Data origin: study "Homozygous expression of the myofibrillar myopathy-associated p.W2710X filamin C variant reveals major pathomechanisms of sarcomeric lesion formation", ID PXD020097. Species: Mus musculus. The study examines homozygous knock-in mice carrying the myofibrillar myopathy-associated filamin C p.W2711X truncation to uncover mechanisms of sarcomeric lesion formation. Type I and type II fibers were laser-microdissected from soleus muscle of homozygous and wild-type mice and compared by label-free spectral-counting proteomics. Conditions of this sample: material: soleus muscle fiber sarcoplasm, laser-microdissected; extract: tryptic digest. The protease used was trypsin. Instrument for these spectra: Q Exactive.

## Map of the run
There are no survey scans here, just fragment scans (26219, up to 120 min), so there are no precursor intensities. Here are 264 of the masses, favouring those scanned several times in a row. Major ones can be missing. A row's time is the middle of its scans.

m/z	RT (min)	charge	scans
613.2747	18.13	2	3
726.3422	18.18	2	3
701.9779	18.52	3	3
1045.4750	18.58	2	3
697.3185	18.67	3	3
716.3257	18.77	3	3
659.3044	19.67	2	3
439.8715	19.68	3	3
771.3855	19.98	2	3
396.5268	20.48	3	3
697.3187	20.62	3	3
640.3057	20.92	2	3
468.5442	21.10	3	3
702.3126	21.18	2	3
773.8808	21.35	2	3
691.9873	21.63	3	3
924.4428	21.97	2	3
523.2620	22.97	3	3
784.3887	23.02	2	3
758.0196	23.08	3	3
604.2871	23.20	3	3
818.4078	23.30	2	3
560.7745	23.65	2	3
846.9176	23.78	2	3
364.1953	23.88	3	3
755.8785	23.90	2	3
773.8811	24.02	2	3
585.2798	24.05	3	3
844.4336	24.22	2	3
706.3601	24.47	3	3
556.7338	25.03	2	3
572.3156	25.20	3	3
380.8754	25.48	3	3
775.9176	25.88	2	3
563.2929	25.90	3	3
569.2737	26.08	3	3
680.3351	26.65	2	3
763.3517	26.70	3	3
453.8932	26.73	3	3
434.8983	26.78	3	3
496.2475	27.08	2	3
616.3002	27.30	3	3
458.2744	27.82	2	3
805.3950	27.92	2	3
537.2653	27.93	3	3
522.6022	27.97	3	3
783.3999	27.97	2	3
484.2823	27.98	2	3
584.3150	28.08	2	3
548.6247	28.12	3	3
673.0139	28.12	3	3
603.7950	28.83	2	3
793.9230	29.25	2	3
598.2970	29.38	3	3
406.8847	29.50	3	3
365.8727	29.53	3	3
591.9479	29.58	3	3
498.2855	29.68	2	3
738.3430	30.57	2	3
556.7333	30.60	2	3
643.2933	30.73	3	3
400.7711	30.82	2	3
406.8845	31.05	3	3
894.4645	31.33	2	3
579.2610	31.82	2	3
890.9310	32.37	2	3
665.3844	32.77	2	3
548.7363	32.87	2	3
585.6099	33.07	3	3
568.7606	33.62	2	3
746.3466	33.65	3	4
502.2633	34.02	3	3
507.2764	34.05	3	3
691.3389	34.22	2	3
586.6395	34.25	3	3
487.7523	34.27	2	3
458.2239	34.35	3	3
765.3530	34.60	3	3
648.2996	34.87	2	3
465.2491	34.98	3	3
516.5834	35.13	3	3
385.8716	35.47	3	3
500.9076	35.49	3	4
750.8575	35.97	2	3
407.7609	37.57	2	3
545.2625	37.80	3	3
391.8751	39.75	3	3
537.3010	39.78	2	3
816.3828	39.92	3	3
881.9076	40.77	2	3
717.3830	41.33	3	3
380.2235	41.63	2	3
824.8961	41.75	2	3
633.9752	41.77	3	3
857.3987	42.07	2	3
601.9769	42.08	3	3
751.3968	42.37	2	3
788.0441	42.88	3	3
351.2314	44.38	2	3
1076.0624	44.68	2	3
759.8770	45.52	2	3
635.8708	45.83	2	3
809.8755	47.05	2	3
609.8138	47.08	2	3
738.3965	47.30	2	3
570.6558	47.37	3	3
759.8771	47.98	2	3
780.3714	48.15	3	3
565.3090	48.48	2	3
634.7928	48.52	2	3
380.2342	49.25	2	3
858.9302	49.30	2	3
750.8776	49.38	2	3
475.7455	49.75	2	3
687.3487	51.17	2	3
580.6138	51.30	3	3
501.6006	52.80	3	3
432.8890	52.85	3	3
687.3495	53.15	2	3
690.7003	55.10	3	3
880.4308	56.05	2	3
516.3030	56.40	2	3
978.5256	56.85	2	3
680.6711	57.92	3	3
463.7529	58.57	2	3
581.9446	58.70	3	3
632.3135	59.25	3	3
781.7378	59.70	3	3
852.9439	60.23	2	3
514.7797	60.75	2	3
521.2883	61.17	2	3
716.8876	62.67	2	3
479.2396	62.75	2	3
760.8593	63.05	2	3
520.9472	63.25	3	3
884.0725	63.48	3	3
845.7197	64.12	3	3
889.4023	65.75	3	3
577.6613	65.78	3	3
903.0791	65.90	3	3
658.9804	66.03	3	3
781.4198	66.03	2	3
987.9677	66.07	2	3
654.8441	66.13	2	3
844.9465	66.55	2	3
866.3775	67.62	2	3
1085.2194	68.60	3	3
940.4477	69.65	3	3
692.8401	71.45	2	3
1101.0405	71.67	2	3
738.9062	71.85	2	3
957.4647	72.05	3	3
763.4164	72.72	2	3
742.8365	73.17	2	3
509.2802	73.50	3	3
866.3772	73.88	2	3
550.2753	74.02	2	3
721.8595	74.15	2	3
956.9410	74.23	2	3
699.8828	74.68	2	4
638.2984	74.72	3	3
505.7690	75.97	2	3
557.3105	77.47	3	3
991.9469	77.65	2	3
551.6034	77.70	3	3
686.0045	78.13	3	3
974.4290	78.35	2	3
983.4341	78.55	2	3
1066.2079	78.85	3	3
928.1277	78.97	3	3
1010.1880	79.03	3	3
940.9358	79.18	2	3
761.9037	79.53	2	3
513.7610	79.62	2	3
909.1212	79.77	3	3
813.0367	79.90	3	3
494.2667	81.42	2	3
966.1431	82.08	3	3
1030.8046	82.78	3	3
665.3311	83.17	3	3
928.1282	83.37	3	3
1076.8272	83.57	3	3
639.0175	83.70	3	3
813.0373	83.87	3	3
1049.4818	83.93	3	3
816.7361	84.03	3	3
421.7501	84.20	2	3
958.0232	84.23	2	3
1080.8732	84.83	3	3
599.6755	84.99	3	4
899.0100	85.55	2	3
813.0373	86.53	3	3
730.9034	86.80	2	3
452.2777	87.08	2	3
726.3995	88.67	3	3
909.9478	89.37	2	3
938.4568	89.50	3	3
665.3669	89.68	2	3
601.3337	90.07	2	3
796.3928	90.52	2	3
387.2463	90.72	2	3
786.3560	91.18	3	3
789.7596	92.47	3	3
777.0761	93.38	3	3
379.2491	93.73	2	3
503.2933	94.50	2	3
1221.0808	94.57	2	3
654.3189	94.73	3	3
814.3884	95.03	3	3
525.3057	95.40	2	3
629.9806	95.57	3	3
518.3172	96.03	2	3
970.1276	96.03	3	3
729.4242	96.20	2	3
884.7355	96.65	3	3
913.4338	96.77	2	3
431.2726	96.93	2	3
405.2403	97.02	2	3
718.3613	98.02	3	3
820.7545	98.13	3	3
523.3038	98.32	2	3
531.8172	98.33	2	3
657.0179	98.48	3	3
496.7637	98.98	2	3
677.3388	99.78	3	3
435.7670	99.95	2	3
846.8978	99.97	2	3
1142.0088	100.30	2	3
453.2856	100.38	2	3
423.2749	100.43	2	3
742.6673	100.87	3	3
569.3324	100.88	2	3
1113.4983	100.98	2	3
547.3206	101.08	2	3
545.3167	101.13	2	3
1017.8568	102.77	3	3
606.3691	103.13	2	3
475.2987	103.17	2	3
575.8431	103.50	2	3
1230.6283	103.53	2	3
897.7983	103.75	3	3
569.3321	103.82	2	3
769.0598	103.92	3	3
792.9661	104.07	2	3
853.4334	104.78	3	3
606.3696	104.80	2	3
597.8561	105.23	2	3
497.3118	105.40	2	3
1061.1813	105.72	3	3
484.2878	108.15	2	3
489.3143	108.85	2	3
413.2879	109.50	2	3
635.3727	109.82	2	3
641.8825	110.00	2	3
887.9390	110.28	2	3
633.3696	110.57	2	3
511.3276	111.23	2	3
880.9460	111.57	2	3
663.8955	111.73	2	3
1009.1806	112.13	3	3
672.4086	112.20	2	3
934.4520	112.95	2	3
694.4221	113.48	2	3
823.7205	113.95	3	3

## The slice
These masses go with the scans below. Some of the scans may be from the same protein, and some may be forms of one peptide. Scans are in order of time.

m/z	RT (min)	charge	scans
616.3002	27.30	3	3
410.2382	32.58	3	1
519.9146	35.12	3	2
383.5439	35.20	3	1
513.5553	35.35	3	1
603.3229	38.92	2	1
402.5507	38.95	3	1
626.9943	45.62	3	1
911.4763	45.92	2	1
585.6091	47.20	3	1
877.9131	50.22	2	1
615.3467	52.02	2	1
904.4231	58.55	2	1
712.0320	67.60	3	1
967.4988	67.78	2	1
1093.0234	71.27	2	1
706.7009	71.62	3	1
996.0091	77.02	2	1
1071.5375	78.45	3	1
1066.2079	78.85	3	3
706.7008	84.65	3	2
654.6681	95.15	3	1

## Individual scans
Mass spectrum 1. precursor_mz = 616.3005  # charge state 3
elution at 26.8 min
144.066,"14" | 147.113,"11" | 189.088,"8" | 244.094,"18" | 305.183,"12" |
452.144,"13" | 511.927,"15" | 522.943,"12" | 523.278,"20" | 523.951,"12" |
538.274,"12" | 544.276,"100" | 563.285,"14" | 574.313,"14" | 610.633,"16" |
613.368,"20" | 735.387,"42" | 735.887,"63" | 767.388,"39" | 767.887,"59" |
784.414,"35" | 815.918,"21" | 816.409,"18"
Plausible peptides: {"DTPPKREEM[Oxidation]VLDDSAK": "30%", "[Carbamidomethyl]-SQPPREQDSSSSAKTGK": "15%", "SQPPREQDSSSSAK[Carbamidomethyl]TGK": "10%", "SQPPRE[Carbamidomethyl]QDSSSSAKTGK": "10%"}
Protein: Sarcoplasmic/endoplasmic reticulum calcium ATPase 1 (Atp2a1, Q8R429), if the peptide is right
Identified fragments (first sequence):
544.276: y14+++
735.887: y13-CH4SO++ isotope
767.887: y13++ isotope
735.387: y13-CH4SO++
767.388: y13++
815.918: y14++
610.633: precursor-NH3+++
511.927: y13+++
305.183: y3+
147.113: y1+
189.088: a2+

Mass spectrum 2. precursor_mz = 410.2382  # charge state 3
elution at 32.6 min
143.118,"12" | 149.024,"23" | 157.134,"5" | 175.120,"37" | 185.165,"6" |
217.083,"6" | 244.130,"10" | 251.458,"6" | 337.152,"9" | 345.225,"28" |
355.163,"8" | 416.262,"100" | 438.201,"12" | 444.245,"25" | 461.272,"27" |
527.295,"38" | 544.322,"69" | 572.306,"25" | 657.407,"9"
Plausible peptides: {"KDTVQIQAGLR": "99%"}
Protein: Voltage-dependent L-type calcium channel subunit alpha-1S (Cacna1s, Q02789)
Identified fragments:
416.262: y4+
544.322: y5+
527.295: y5-NH3+
175.120: y1+
345.225: y3+
444.245: b4+
572.306: b5+
244.130: b2+
657.407: y6+
217.083: int DT

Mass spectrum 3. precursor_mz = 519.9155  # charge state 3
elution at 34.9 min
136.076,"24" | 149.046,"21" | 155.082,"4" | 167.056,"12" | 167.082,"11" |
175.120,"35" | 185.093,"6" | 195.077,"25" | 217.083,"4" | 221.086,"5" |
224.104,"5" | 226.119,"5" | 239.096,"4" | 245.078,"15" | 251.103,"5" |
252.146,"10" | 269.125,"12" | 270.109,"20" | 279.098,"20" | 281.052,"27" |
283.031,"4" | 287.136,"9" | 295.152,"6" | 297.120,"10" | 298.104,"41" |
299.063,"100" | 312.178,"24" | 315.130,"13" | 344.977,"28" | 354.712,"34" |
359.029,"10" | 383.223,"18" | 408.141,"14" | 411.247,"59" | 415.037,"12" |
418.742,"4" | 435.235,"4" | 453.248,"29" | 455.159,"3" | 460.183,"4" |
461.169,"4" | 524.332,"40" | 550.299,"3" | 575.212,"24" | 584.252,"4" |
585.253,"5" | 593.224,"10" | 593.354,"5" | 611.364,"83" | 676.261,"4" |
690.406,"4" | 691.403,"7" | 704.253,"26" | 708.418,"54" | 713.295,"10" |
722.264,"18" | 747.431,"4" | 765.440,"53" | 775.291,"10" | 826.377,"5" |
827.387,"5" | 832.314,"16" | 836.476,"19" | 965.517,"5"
Plausible peptides: {"[Carbamidomethyl]-QEYDEAGPSIVHR": "70%", "QE[Carbamidomethyl]YDEAGPSIVHR": "5%"}
Protein: Actin, alpha skeletal muscle (Acta1, P68134) (or a close relative), if the peptide is right
Identified fragments (first sequence):
611.364: y5+
411.247: y3+
708.418: y6+
765.440: y7+
298.104: b2-NH3+
524.332: y4+
175.120: y1+
354.712: y6++
704.253: b5-H2O+
312.178: y2+
136.076: imm. Y
575.212: b4-H2O+
279.098: int YD
836.476: y8+
722.264: b5+
383.223: y7++
832.314: b7-H2O+
245.078: int DE
408.141: int EYD
315.130: b2+
167.082: int PS-H2O
775.291: b6-H2O+
297.120: b2-H2O+
593.224: b4+
287.136: a2+
295.152: y2-NH3+
185.093: int PS
965.517: y9+
593.354: y5-H2O+
251.103: int YD-CO
226.119: int AGP
155.082: int GP
461.169: b3-NH3+
217.083: int DE-CO
460.183: b3-H2O+
690.406: y6-H2O+
747.431: y7-H2O+
418.742: y8++

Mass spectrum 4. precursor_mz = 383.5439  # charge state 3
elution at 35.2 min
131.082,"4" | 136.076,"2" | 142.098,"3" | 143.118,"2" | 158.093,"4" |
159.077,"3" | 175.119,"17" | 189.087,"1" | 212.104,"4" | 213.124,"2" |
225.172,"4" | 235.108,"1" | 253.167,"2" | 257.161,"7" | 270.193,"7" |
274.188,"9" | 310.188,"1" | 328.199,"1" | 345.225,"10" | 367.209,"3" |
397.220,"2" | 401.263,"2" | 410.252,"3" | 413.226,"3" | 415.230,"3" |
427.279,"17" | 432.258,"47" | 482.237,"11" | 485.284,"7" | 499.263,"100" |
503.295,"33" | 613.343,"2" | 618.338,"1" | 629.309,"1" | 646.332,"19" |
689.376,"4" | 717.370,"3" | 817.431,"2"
Plausible peptides: {"RLNDFASAVR": "99%"}
Protein: Cytochrome c oxidase subunit 5A, mitochondrial (Cox5a, P12787)
Identified fragments:
499.263: b4+
432.258: y4+
503.295: y5+
646.332: b5+
175.119: y1+
482.237: b4-NH3+
345.225: y3+
274.188: y2+
485.284: y5-H2O+
270.193: b2+
257.161: y2-NH3+
158.093: y1-NH3+
131.082: int AS-CO
689.376: a6+
367.209: b3-NH3+
159.077: int AS
717.370: b6+
415.230: y4-NH3+
253.167: b2-NH3+
629.309: b5-NH3+
618.338: a5+
328.199: y3-NH3+

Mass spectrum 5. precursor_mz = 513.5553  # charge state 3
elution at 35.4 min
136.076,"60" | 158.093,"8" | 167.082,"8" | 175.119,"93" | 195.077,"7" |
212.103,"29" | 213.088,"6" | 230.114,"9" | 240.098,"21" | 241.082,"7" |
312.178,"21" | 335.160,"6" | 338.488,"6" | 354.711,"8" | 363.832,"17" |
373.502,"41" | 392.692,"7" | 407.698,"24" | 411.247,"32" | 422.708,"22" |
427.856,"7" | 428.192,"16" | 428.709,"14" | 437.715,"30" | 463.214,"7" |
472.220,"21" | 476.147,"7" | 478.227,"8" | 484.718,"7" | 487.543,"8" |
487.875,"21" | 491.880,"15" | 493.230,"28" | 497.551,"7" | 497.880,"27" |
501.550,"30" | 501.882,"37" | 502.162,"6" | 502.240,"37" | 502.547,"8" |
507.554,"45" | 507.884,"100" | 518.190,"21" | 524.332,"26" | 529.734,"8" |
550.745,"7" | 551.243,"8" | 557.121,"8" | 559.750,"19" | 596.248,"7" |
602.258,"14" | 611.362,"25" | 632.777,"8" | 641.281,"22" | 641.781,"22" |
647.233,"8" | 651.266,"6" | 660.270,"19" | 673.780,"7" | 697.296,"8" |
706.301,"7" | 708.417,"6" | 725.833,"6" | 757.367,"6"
Plausible peptides: {"QEYDEAGPSIVHR with a calcium ion in place of two protons (+37.947 Da) (unlocalised)": "90%"}
Protein: Actin, alpha skeletal muscle (Acta1, P68134) (or a close relative)
Identified fragments:
507.884: precursor-NH3+++
175.119: y1+
136.076: imm. Y
507.554: precursor-H2O+++
373.502: y10+++
502.240: y9++
411.247: y3+
493.230: y9-H2O++
524.332: y4+
611.362: y5+
641.781: y11++ isotope
641.281: y11++
312.178: y2+
240.098: b2-H2O+
518.190: b4-H2O+
559.750: y10++
230.114: a2+
551.243: y10-H2O++ isotope
158.093: y1-NH3+
697.296: y12-NH3++
354.711: y6++
427.856: y11+++
241.082: b2-NH3+
550.745: y10-H2O++
708.417: y6+

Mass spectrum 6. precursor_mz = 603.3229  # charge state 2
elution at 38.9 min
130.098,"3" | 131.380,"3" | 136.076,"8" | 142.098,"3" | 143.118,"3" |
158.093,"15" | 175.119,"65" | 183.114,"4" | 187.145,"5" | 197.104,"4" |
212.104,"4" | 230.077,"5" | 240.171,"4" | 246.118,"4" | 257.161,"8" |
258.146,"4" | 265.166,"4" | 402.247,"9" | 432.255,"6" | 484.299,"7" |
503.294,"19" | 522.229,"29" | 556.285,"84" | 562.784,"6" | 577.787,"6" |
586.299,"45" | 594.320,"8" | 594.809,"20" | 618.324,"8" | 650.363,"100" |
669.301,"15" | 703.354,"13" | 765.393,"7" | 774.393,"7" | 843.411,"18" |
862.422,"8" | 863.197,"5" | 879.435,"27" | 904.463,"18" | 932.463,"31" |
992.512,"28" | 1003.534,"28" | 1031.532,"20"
Compared with scan 4, this peptide measures about 57.02 Da heavier. Recurring here: scan 4's y1+, y4+ and y5+. Moved by the same mass: scan 4's b4+ to 556.285, b5+ to 703.354, b6+ to 774.393.
Plausible peptides: {"[Carbamidomethyl]-RLNDFASAVR": "90%"}
Protein: Cytochrome c oxidase subunit 5A, mitochondrial (Cox5a, P12787)
Identified fragments:
650.363: y6+
556.285: b4+
175.119: y1+
932.463: b8+
1003.534: a9+
992.512: y9+
879.435: y8+
1031.532: b9+
594.809: precursor-NH3++
503.294: y5+
904.463: a8+
843.411: b7-H2O+
158.093: y1-NH3+
703.354: b5+
257.161: y2-NH3+
594.320: precursor-H2O++
774.393: b6+
765.393: y7+
432.255: y4+
230.077: int ND
258.146: int SAV

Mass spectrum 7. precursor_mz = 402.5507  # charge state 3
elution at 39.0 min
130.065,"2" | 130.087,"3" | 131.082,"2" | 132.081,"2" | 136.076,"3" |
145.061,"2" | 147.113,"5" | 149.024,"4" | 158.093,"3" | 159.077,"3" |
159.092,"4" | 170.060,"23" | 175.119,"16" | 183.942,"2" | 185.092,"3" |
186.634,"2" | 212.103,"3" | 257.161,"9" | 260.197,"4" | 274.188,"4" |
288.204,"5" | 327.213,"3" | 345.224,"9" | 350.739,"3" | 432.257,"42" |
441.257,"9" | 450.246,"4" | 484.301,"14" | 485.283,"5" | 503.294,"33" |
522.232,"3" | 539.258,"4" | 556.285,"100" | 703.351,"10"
Same neutral mass as scan 6, at another charge and at about the same time. Recurring here: that scan's b4+, b5+, y1+, y4+ and y5+.
Plausible peptides: {"[Carbamidomethyl]-RLNDFASAVR": "75%"}
Protein: Cytochrome c oxidase subunit 5A, mitochondrial (Cox5a, P12787), if the peptide is right
Identified fragments:
556.285: b4+
432.257: y4+
503.294: y5+
175.119: y1+
703.351: b5+
441.257: b3+
257.161: y2-NH3+
345.224: y3+
485.283: y5-H2O+
274.188: y2+
539.258: b4-NH3+
327.213: b2+
159.077: int AS
158.093: y1-NH3+
131.082: int AS-CO

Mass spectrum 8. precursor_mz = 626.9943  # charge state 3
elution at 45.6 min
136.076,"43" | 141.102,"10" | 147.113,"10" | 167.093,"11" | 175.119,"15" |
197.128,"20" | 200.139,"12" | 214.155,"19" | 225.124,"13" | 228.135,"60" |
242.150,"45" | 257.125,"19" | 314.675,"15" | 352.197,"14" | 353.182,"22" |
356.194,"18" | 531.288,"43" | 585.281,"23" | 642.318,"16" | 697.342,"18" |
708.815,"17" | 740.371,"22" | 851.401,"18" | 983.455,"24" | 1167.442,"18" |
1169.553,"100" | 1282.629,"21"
Plausible peptides: {"VQQLQISVDQH[Carbamidomethyl]GDNLK": "30%"}
Identified fragments:
1169.553: y10+
228.135: b2+
242.150: int QL
983.455: y8+
585.281: y10++
740.371: y6+
1282.629: y11+
214.155: int QL-CO
257.125: int QQ
356.194: b3+
851.401: y7-NH3+
697.342: y12-NH3++
200.139: a2+
147.113: y1+

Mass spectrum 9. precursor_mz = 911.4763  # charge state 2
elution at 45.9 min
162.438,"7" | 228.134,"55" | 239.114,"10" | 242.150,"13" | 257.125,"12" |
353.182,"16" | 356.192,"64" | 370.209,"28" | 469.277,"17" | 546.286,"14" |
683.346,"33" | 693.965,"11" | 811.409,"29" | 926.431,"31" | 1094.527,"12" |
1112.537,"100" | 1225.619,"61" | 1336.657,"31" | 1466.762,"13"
Plausible peptides: {"VQQLQISVDQHGDNLK": "99%"}
Identified fragments:
1112.537: y10+
356.192: b3+
1225.619: y11+
228.134: b2+
683.346: y6+
926.431: y8+
1336.657: y12-NH3+
811.409: y7+
370.209: int QQL
469.277: b4+
546.286: y5+
1466.762: y13+
242.150: int QL
1094.527: y10-H2O+
257.125: int QQ

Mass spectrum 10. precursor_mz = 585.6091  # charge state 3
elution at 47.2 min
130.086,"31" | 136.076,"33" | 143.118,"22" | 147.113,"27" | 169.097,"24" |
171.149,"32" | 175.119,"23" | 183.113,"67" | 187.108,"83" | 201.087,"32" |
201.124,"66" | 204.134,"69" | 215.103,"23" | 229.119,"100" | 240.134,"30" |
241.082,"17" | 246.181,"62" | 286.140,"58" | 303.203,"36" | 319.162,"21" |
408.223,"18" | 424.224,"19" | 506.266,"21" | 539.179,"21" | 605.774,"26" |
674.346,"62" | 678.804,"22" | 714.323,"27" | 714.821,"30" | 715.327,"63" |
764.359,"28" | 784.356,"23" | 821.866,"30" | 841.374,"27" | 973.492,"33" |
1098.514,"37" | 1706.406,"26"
Plausible peptides: {"IDVAEEEK[Carbamidomethyl]YDMEVK": "30%", "IDVAEEE[Carbamidomethyl]KYDMEVK": "25%", "IDVAEEEKYD[Carbamidomethyl]MEVK": "15%"}
Protein: Troponin I, fast skeletal muscle (Tnni2, P13412), if the peptide is right
Identified fragments (first sequence):
229.119: b2+
201.124: a2+
246.181: y2+
286.140: int DVA
1098.514: y8+
136.076: imm. Y
130.086: y1-NH3+
714.821: y11++ isotope
147.113: y1+
714.323: y11++
605.774: y9-NH3++
784.356: y6+
678.804: y10++
506.266: y4+
539.179: int YDME

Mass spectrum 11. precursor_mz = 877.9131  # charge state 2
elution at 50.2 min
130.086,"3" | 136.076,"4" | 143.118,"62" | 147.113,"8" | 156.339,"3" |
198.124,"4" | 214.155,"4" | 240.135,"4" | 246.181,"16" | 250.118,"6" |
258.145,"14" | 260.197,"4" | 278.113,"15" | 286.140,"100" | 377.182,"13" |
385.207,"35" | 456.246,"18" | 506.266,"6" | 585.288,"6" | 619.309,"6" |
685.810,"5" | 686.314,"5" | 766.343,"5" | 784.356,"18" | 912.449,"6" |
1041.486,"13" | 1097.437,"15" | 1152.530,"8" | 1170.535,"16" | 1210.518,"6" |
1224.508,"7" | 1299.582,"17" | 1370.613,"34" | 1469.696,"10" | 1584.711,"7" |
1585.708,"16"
Plausible peptides: {"[Carbamidomethyl]-IDVAEEEKYDMEVK": "90%"}
Protein: Troponin I, fast skeletal muscle (Tnni2, P13412)
Identified fragments:
286.140: b2+
143.118: a1+
385.207: b3+
1370.613: y11+
784.356: y6+
456.246: b4+
1299.582: y10+
246.181: y2+
1170.535: y9+
258.145: a2+
1041.486: y8+
1469.696: y12+
147.113: y1+
1152.530: y9-H2O+
1584.711: y13+
912.449: y7+
506.266: y4+
585.288: b5+
686.314: y11++ isotope
766.343: y6-H2O+
685.810: y11++
136.076: imm. Y
130.086: y1-NH3+

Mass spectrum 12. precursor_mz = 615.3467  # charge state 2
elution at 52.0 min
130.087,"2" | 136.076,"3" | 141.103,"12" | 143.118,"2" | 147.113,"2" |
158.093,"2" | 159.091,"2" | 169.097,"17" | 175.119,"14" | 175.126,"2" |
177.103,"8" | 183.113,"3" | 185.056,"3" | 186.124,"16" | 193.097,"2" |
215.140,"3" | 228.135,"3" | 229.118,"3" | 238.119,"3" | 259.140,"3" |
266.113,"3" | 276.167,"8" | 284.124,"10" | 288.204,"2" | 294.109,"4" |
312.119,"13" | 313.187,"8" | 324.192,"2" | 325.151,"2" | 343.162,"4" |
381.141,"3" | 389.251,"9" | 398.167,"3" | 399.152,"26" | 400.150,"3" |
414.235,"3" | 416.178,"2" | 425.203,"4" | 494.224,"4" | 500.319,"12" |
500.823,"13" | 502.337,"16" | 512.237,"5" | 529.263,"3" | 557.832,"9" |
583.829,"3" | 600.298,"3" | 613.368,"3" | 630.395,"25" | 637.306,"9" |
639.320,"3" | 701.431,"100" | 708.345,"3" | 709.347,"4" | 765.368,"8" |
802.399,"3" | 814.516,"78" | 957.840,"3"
Plausible peptides: {"[Carbamyl]-DEKLAQLITR": "40%", "[Carbamyl]-DEKLAQIITR": "40%", "DEK[Carbamyl]LAQLITR": "5%"}
Protein: Myosin-4 (Myh4, Q5SX39) (or a close relative)
Identified fragments (first sequence):
701.431: y6+
814.516: y7+
399.152: b3-NH3+
630.395: y5+
502.337: y4+
175.119: y1+
389.251: y3+
276.167: y2+
313.187: int LAQ
512.237: b4-NH3+
398.167: b3-H2O+
529.263: b4+
600.298: b5+
613.368: y5-NH3+
259.140: y2-NH3+
215.140: int IT
416.178: b3+
158.093: y1-NH3+

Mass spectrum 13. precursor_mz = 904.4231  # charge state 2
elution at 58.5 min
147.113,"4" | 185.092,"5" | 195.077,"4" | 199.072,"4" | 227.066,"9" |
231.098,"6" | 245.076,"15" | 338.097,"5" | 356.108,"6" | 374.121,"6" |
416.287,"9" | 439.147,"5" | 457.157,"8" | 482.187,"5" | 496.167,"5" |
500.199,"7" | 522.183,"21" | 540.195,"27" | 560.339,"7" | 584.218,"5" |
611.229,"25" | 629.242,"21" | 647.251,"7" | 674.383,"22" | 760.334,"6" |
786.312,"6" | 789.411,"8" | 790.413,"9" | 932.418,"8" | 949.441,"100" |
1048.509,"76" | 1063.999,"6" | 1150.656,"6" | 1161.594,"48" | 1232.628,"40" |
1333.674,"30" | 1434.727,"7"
Plausible peptides: {"EDETTALVC[Carbamidomethyl]DNGSGLVK": "99%"}
Protein: Actin, alpha skeletal muscle (Acta1, P68134)
Identified fragments:
949.441: y9+
1048.509: y10+
1161.594: y11+
1232.628: y12+
1333.674: y13+
674.383: y7+
629.242: b6-H2O+
245.076: b2+
227.066: b2-H2O+
416.287: y4+
932.418: y9-NH3+
789.411: y8+
457.157: b4-H2O+
560.339: y6+
647.251: b6+
1434.727: y14+
374.121: b3+
231.098: int ET
356.108: b3-H2O+
760.334: b7+
147.113: y1+

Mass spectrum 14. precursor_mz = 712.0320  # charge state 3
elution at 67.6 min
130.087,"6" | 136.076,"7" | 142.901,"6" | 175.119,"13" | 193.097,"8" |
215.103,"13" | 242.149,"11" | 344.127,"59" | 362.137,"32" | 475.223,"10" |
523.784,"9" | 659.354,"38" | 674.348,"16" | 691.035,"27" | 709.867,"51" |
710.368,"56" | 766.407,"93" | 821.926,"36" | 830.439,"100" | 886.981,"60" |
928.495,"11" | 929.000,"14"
Plausible peptides: {"[Formyl]-SVM[Oxidation]LQIAATELEKEESRR": "25%", "S[Formyl]VM[Oxidation]LQIAATELEKEESRR": "10%"}
Protein: Troponin I, fast skeletal muscle (Tnni2, P13412), if the peptide is right
Identified fragments (first sequence):
830.439: y14++
766.407: y13++
886.981: y15++
344.127: b3-H2O+
710.368: y12++ isotope
709.867: y12++
821.926: y14-NH3++
362.137: b3+
674.348: y11++
175.119: y1+
215.103: b2+
242.149: int LQ
475.223: b4+
523.784: y8++

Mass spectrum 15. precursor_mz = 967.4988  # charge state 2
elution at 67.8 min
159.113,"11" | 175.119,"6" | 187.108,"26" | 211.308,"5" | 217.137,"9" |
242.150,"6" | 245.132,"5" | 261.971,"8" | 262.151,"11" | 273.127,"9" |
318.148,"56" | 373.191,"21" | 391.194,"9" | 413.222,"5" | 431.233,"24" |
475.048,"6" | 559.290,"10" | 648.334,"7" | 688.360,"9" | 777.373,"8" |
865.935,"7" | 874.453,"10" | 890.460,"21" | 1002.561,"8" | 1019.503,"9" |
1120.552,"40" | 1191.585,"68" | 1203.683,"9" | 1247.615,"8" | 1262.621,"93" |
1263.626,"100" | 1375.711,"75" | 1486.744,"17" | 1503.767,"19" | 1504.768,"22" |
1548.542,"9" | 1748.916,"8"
Plausible peptides: {"SVMLQIAATELEKEESR": "99%"}
Protein: Troponin I, fast skeletal muscle (Tnni2, P13412)
Identified fragments:
1263.626: y11+ isotope
1262.621: y11+
1375.711: y12+
1191.585: y10+
318.148: b3+
1120.552: y9+
187.108: b2+
431.233: b4+
1504.768: y13+ isotope
373.191: int MLQ
890.460: y7+
1503.767: y13+
1486.744: y13-NH3+
159.113: a2+
262.151: y2+
559.290: b5+
874.453: y15++
1019.503: y8+
688.360: y12++
217.137: int ML-CO
391.194: y3+
777.373: y6+
865.935: y15-NH3++
648.334: y5+
242.150: int LQ
175.119: y1+
413.222: b4-H2O+
245.132: int ML

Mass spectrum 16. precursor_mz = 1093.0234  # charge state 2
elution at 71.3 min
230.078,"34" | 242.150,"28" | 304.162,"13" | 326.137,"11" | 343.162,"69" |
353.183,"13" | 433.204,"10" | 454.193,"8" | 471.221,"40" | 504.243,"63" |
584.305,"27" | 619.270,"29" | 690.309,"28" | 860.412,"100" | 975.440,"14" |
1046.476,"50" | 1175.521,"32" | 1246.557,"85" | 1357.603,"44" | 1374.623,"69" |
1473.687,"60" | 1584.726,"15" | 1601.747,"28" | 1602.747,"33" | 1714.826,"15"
Plausible peptides: {"NDLQLQVQAEADGLADAEER": "99%"}
Protein: Myosin-4 (Myh4, Q5SX39)
Identified fragments:
860.412: y8+
1246.557: y12+
343.162: b3+
1374.623: y13+
504.243: y4+
1473.687: y14+
1046.476: y10+
471.221: b4+
230.078: b2+
1602.747: y15+ isotope
1175.521: y11+
619.270: y5+
242.150: int LQ
690.309: y6+
1601.747: y15+
584.305: b5+
1584.726: y15-NH3+
1714.826: y16+
975.440: y9+
304.162: y2+
326.137: b3-NH3+
433.204: y3+
454.193: b4-NH3+

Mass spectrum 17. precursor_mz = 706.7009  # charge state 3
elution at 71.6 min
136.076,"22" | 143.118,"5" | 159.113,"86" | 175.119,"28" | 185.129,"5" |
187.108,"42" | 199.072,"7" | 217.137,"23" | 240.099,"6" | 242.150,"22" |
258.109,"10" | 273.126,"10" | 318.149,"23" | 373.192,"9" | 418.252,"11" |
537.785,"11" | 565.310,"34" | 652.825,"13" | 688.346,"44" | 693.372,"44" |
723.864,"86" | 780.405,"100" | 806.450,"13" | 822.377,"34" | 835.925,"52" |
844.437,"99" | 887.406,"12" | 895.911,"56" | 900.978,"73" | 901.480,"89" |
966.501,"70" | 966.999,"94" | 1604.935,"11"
Relative to scan 15, the neutral mass is about 184.10 Da heavier. The peaks in common include that scan's b2+, b3+ and y1+. Shifted by that mass, divided by the ion's charge: scan 15's y12++ to 780.405 (y13++ here), y15++ to 966.501 (y16++ here).
Plausible peptides: {"SVMLQIAATELEK[Formyl]EESRR": "75%"}
Protein: Troponin I, fast skeletal muscle (Tnni2, P13412), if the peptide is right
Identified fragments:
780.405: y13++
844.437: y14++
966.999: y16++ isotope
901.480: y15++ isotope
723.864: y12++
159.113: a2+
900.978: y15++
966.501: y16++
835.925: y14-NH3++
688.346: y11++
187.108: b2+
175.119: y1+
318.149: b3+
242.150: int LQ
652.825: y10++
418.252: y3+
537.785: y8++
373.192: int MLQ
185.129: int IA

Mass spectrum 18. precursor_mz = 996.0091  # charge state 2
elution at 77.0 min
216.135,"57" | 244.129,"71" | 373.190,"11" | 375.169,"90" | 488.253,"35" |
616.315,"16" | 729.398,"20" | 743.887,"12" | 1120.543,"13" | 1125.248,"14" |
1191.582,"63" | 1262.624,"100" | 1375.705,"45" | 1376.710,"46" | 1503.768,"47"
Plausible peptides: {"[Carbamidomethyl]-SVMLQIAATELEKEESR": "35%"}
Protein: Troponin I, fast skeletal muscle (Tnni2, P13412), if the peptide is right
Identified fragments:
1262.624: y11+
375.169: b3+
244.129: b2+
1191.582: y10+
216.135: a2+
1503.768: y13+
1376.710: y12+ isotope
1375.705: y12+
488.253: b4+
729.398: b6+
616.315: b5+
1120.543: y9+
373.190: int MLQ

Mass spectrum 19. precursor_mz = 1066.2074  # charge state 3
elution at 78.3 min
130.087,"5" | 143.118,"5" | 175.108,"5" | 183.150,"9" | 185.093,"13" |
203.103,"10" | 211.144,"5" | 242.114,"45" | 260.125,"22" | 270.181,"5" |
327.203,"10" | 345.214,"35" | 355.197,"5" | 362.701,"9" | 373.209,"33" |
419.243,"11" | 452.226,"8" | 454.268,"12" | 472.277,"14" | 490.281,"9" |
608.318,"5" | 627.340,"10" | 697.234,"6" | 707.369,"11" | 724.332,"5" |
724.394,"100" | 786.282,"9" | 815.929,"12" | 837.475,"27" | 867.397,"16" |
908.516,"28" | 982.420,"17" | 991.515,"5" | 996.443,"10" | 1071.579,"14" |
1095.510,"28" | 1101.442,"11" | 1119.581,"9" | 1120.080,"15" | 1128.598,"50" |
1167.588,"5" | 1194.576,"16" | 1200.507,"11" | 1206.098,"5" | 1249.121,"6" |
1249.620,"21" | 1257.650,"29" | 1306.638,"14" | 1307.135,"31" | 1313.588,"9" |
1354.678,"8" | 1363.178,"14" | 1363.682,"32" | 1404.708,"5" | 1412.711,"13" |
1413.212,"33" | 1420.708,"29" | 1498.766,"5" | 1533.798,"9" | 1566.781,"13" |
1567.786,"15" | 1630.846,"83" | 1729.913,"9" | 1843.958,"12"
Plausible peptides: {"TTGIVLDSGDGVTHNVPIYEGYALPHAIMR": "99%"}
Protein: Actin, alpha skeletal muscle (Acta1, P68134) (or a close relative)
Identified fragments:
724.394: y6+
1630.846: y14+
1128.598: y10+
242.114: b3-H2O+
345.214: a4+
373.209: b4+
1413.212: y26++ isotope
1363.682: y25++ isotope
1307.135: y24++ isotope
1257.650: y11+
1420.708: y12+
908.516: y8+
837.475: y7+
260.125: b3+
1567.786: b16+ isotope
1120.080: y20++ isotope
1363.178: y25++
1306.638: y24++
472.277: b5+
1071.579: y9+
1566.781: b16+
1412.711: y26++
185.093: b2-H2O+
1843.958: y16+
815.929: y14++
454.268: b5-H2O+
707.369: y6-NH3+
419.243: y3+
203.103: b2+
627.340: y5+
1119.581: y20++
490.281: y4+
183.150: int PI-CO
1533.798: y13+
362.701: y6++
1729.913: y15+
452.226: int VTHN
1249.121: y23++
175.108: a2+
211.144: int PI
355.197: b4-H2O+
270.181: int GIV

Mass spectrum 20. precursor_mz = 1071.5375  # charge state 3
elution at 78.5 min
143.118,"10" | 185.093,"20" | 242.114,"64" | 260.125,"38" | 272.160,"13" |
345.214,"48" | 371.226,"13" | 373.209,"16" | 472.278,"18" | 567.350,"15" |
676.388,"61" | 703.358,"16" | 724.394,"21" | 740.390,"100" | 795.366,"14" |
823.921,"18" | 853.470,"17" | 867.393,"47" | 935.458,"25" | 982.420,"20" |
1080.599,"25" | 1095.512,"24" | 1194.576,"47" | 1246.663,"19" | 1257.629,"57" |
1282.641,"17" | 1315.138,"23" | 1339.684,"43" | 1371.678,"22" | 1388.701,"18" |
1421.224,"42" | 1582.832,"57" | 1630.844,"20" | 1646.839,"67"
Plausible peptides: {"TTGIVLDSGDGVTHNVPIYEGYALPHAIM[Oxidation]R": "25%", "TTGIVLDSGDGVTHNVPIYEGYALP[Oxidation]HAIMR": "10%"}
Protein: Actin, alpha skeletal muscle (Acta1, P68134) (or a close relative), if the peptide is right
Identified fragments (first sequence):
740.390: y6+
1646.839: y14+
242.114: b3-H2O+
676.388: y6-CH4SO+
345.214: a4+
260.125: b3+
1080.599: y10-CH4SO+
185.093: b2-H2O+
823.921: y14++
472.278: b5+
853.470: y7+
373.209: b4+
567.350: b6-H2O+
272.160: int TGI

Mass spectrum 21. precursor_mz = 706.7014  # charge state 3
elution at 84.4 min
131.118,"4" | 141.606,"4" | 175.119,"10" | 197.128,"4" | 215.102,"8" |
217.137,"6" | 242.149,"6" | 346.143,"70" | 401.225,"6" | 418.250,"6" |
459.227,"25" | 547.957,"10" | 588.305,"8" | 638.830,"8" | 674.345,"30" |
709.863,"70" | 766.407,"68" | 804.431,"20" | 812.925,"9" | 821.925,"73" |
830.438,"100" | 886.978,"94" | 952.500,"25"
Plausible peptides: {"[Formyl]-SVMLQIAATELEKEESRR": "85%"}
Protein: Troponin I, fast skeletal muscle (Tnni2, P13412)
Identified fragments:
830.438: y14++
886.978: y15++
821.925: y14-NH3++
709.863: y12++
346.143: b3+
766.407: y13++
674.345: y11++
952.500: y16++
459.227: b4+
804.431: y6+
175.119: y1+
588.305: y9++
215.102: b2+
638.830: y10++
242.149: int LQ
418.250: y3+
401.225: y3-NH3+

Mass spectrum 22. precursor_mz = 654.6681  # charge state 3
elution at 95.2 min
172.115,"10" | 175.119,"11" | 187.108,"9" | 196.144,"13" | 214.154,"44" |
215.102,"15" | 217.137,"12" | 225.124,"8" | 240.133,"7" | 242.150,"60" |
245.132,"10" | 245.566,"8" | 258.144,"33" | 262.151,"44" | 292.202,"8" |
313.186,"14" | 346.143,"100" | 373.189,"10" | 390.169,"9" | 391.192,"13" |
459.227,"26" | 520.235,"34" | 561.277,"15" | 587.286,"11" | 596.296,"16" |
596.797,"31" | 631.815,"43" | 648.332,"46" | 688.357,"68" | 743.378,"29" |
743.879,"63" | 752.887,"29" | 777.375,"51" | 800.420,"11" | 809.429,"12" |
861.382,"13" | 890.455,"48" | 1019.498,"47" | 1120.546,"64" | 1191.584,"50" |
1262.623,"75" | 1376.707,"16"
Compared with scan 15, the neutral mass is about 28.00 Da heavier. The peaks in common include that scan's y5+, y6+, y7+, y8+, y9+, y10+, y11+ and y12++. Moved by the same mass: scan 15's b2+ to 215.102, b3+ to 346.143, b4+ to 459.227, b5+ to 587.286.
Plausible peptides: {"[Formyl]-SVMLQIAATELEKEESR": "80%", "S[Formyl]VMLQIAATELEKEESR": "10%"}
Protein: Troponin I, fast skeletal muscle (Tnni2, P13412)
Identified fragments (first sequence):
346.143: b3+
1262.623: y11+
688.357: y12++
1120.546: y9+
743.879: y13-NH3++
242.150: int LQ
777.375: y6+
1191.584: y10+
890.455: y7+
1019.498: y8+
648.332: y5+
262.151: y2+
214.154: int LQ-CO
631.815: y11++
520.235: y4+
258.144: int EK
743.378: y13-H2O++
459.227: b4+
596.296: y10++
215.102: b2+
313.186: int QIA
391.192: y3+
217.137: int ML-CO
175.119: y1+
800.420: y14-NH3++
587.286: b5+
373.189: int MLQ
245.132: int ML
187.108: a2+
240.133: int EK-H2O

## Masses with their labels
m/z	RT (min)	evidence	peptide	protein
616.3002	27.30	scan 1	DTPPKREEM[Oxidation]VLDDSAK (only a guess)	Atp2a1, if the peptide is right
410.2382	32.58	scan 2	KDTVQIQAGLR	Cacna1s
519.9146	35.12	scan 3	[Carbamidomethyl]-QEYDEAGPSIVHR (uncertain)	Acta1 (or a close relative), if the peptide is right
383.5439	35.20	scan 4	RLNDFASAVR	Cox5a
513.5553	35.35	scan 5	QEYDEAGPSIVHR and a calcium ion in place of two protons (+37.947 Da), position not fixed by the fragments	Acta1 (or a close relative)
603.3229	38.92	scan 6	[Carbamidomethyl]-RLNDFASAVR	Cox5a
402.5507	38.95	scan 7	[Carbamidomethyl]-RLNDFASAVR (uncertain)	Cox5a, if the peptide is right
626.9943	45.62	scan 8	VQQLQISVDQH[Carbamidomethyl]GDNLK (only a guess)	-
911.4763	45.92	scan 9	VQQLQISVDQHGDNLK	-
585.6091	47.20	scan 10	IDVAEEEK[Carbamidomethyl]YDMEVK (only a guess)	Tnni2, if the peptide is right
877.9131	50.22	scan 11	[Carbamidomethyl]-IDVAEEEKYDMEVK	Tnni2
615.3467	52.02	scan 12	[Carbamyl]-DEKLAQLITR (site uncertain)	Myh4 (or a close relative)
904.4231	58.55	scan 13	EDETTALVC[Carbamidomethyl]DNGSGLVK	Acta1
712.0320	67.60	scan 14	[Formyl]-SVM[Oxidation]LQIAATELEKEESRR (only a guess)	Tnni2, if the peptide is right
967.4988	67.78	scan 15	SVMLQIAATELEKEESR	Tnni2
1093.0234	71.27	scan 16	NDLQLQVQAEADGLADAEER	Myh4
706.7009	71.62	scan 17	SVMLQIAATELEK[Formyl]EESRR (uncertain)	Tnni2, if the peptide is right
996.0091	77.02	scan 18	[Carbamidomethyl]-SVMLQIAATELEKEESR (only a guess)	Tnni2, if the peptide is right
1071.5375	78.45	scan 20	TTGIVLDSGDGVTHNVPIYEGYALPHAIM[Oxidation]R (only a guess)	Acta1 (or a close relative), if the peptide is right
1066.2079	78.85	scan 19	TTGIVLDSGDGVTHNVPIYEGYALPHAIMR	Acta1 (or a close relative)
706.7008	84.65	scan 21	[Formyl]-SVMLQIAATELEKEESRR	Tnni2
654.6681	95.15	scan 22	[Formyl]-SVMLQIAATELEKEESR (site uncertain)	Tnni2

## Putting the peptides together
- Scans 5, 13 and 19: 3 peptides of Actin, alpha skeletal muscle (Acta1, P68134). These scans cover residues 4-20, 150-179 and 362-374 of its 377 residues. 2 of the peptides could also come from a close relative. Scans 3 and 20 may belong here too.
- Scans 11, 15, 21 and 22: 3 peptides of Troponin I, fast skeletal muscle (Tnni2, P13412). These scans cover residues 20-37 and 72-85 of its 182 residues. Scans 10, 14, 17 and 18 may belong here too.
- Scans 12 and 16: 2 peptides of Myosin-4 (Myh4, Q5SX39). These scans cover residues 782-791 and 889-908 of its 1939 residues. 1 of the peptides could also come from a close relative.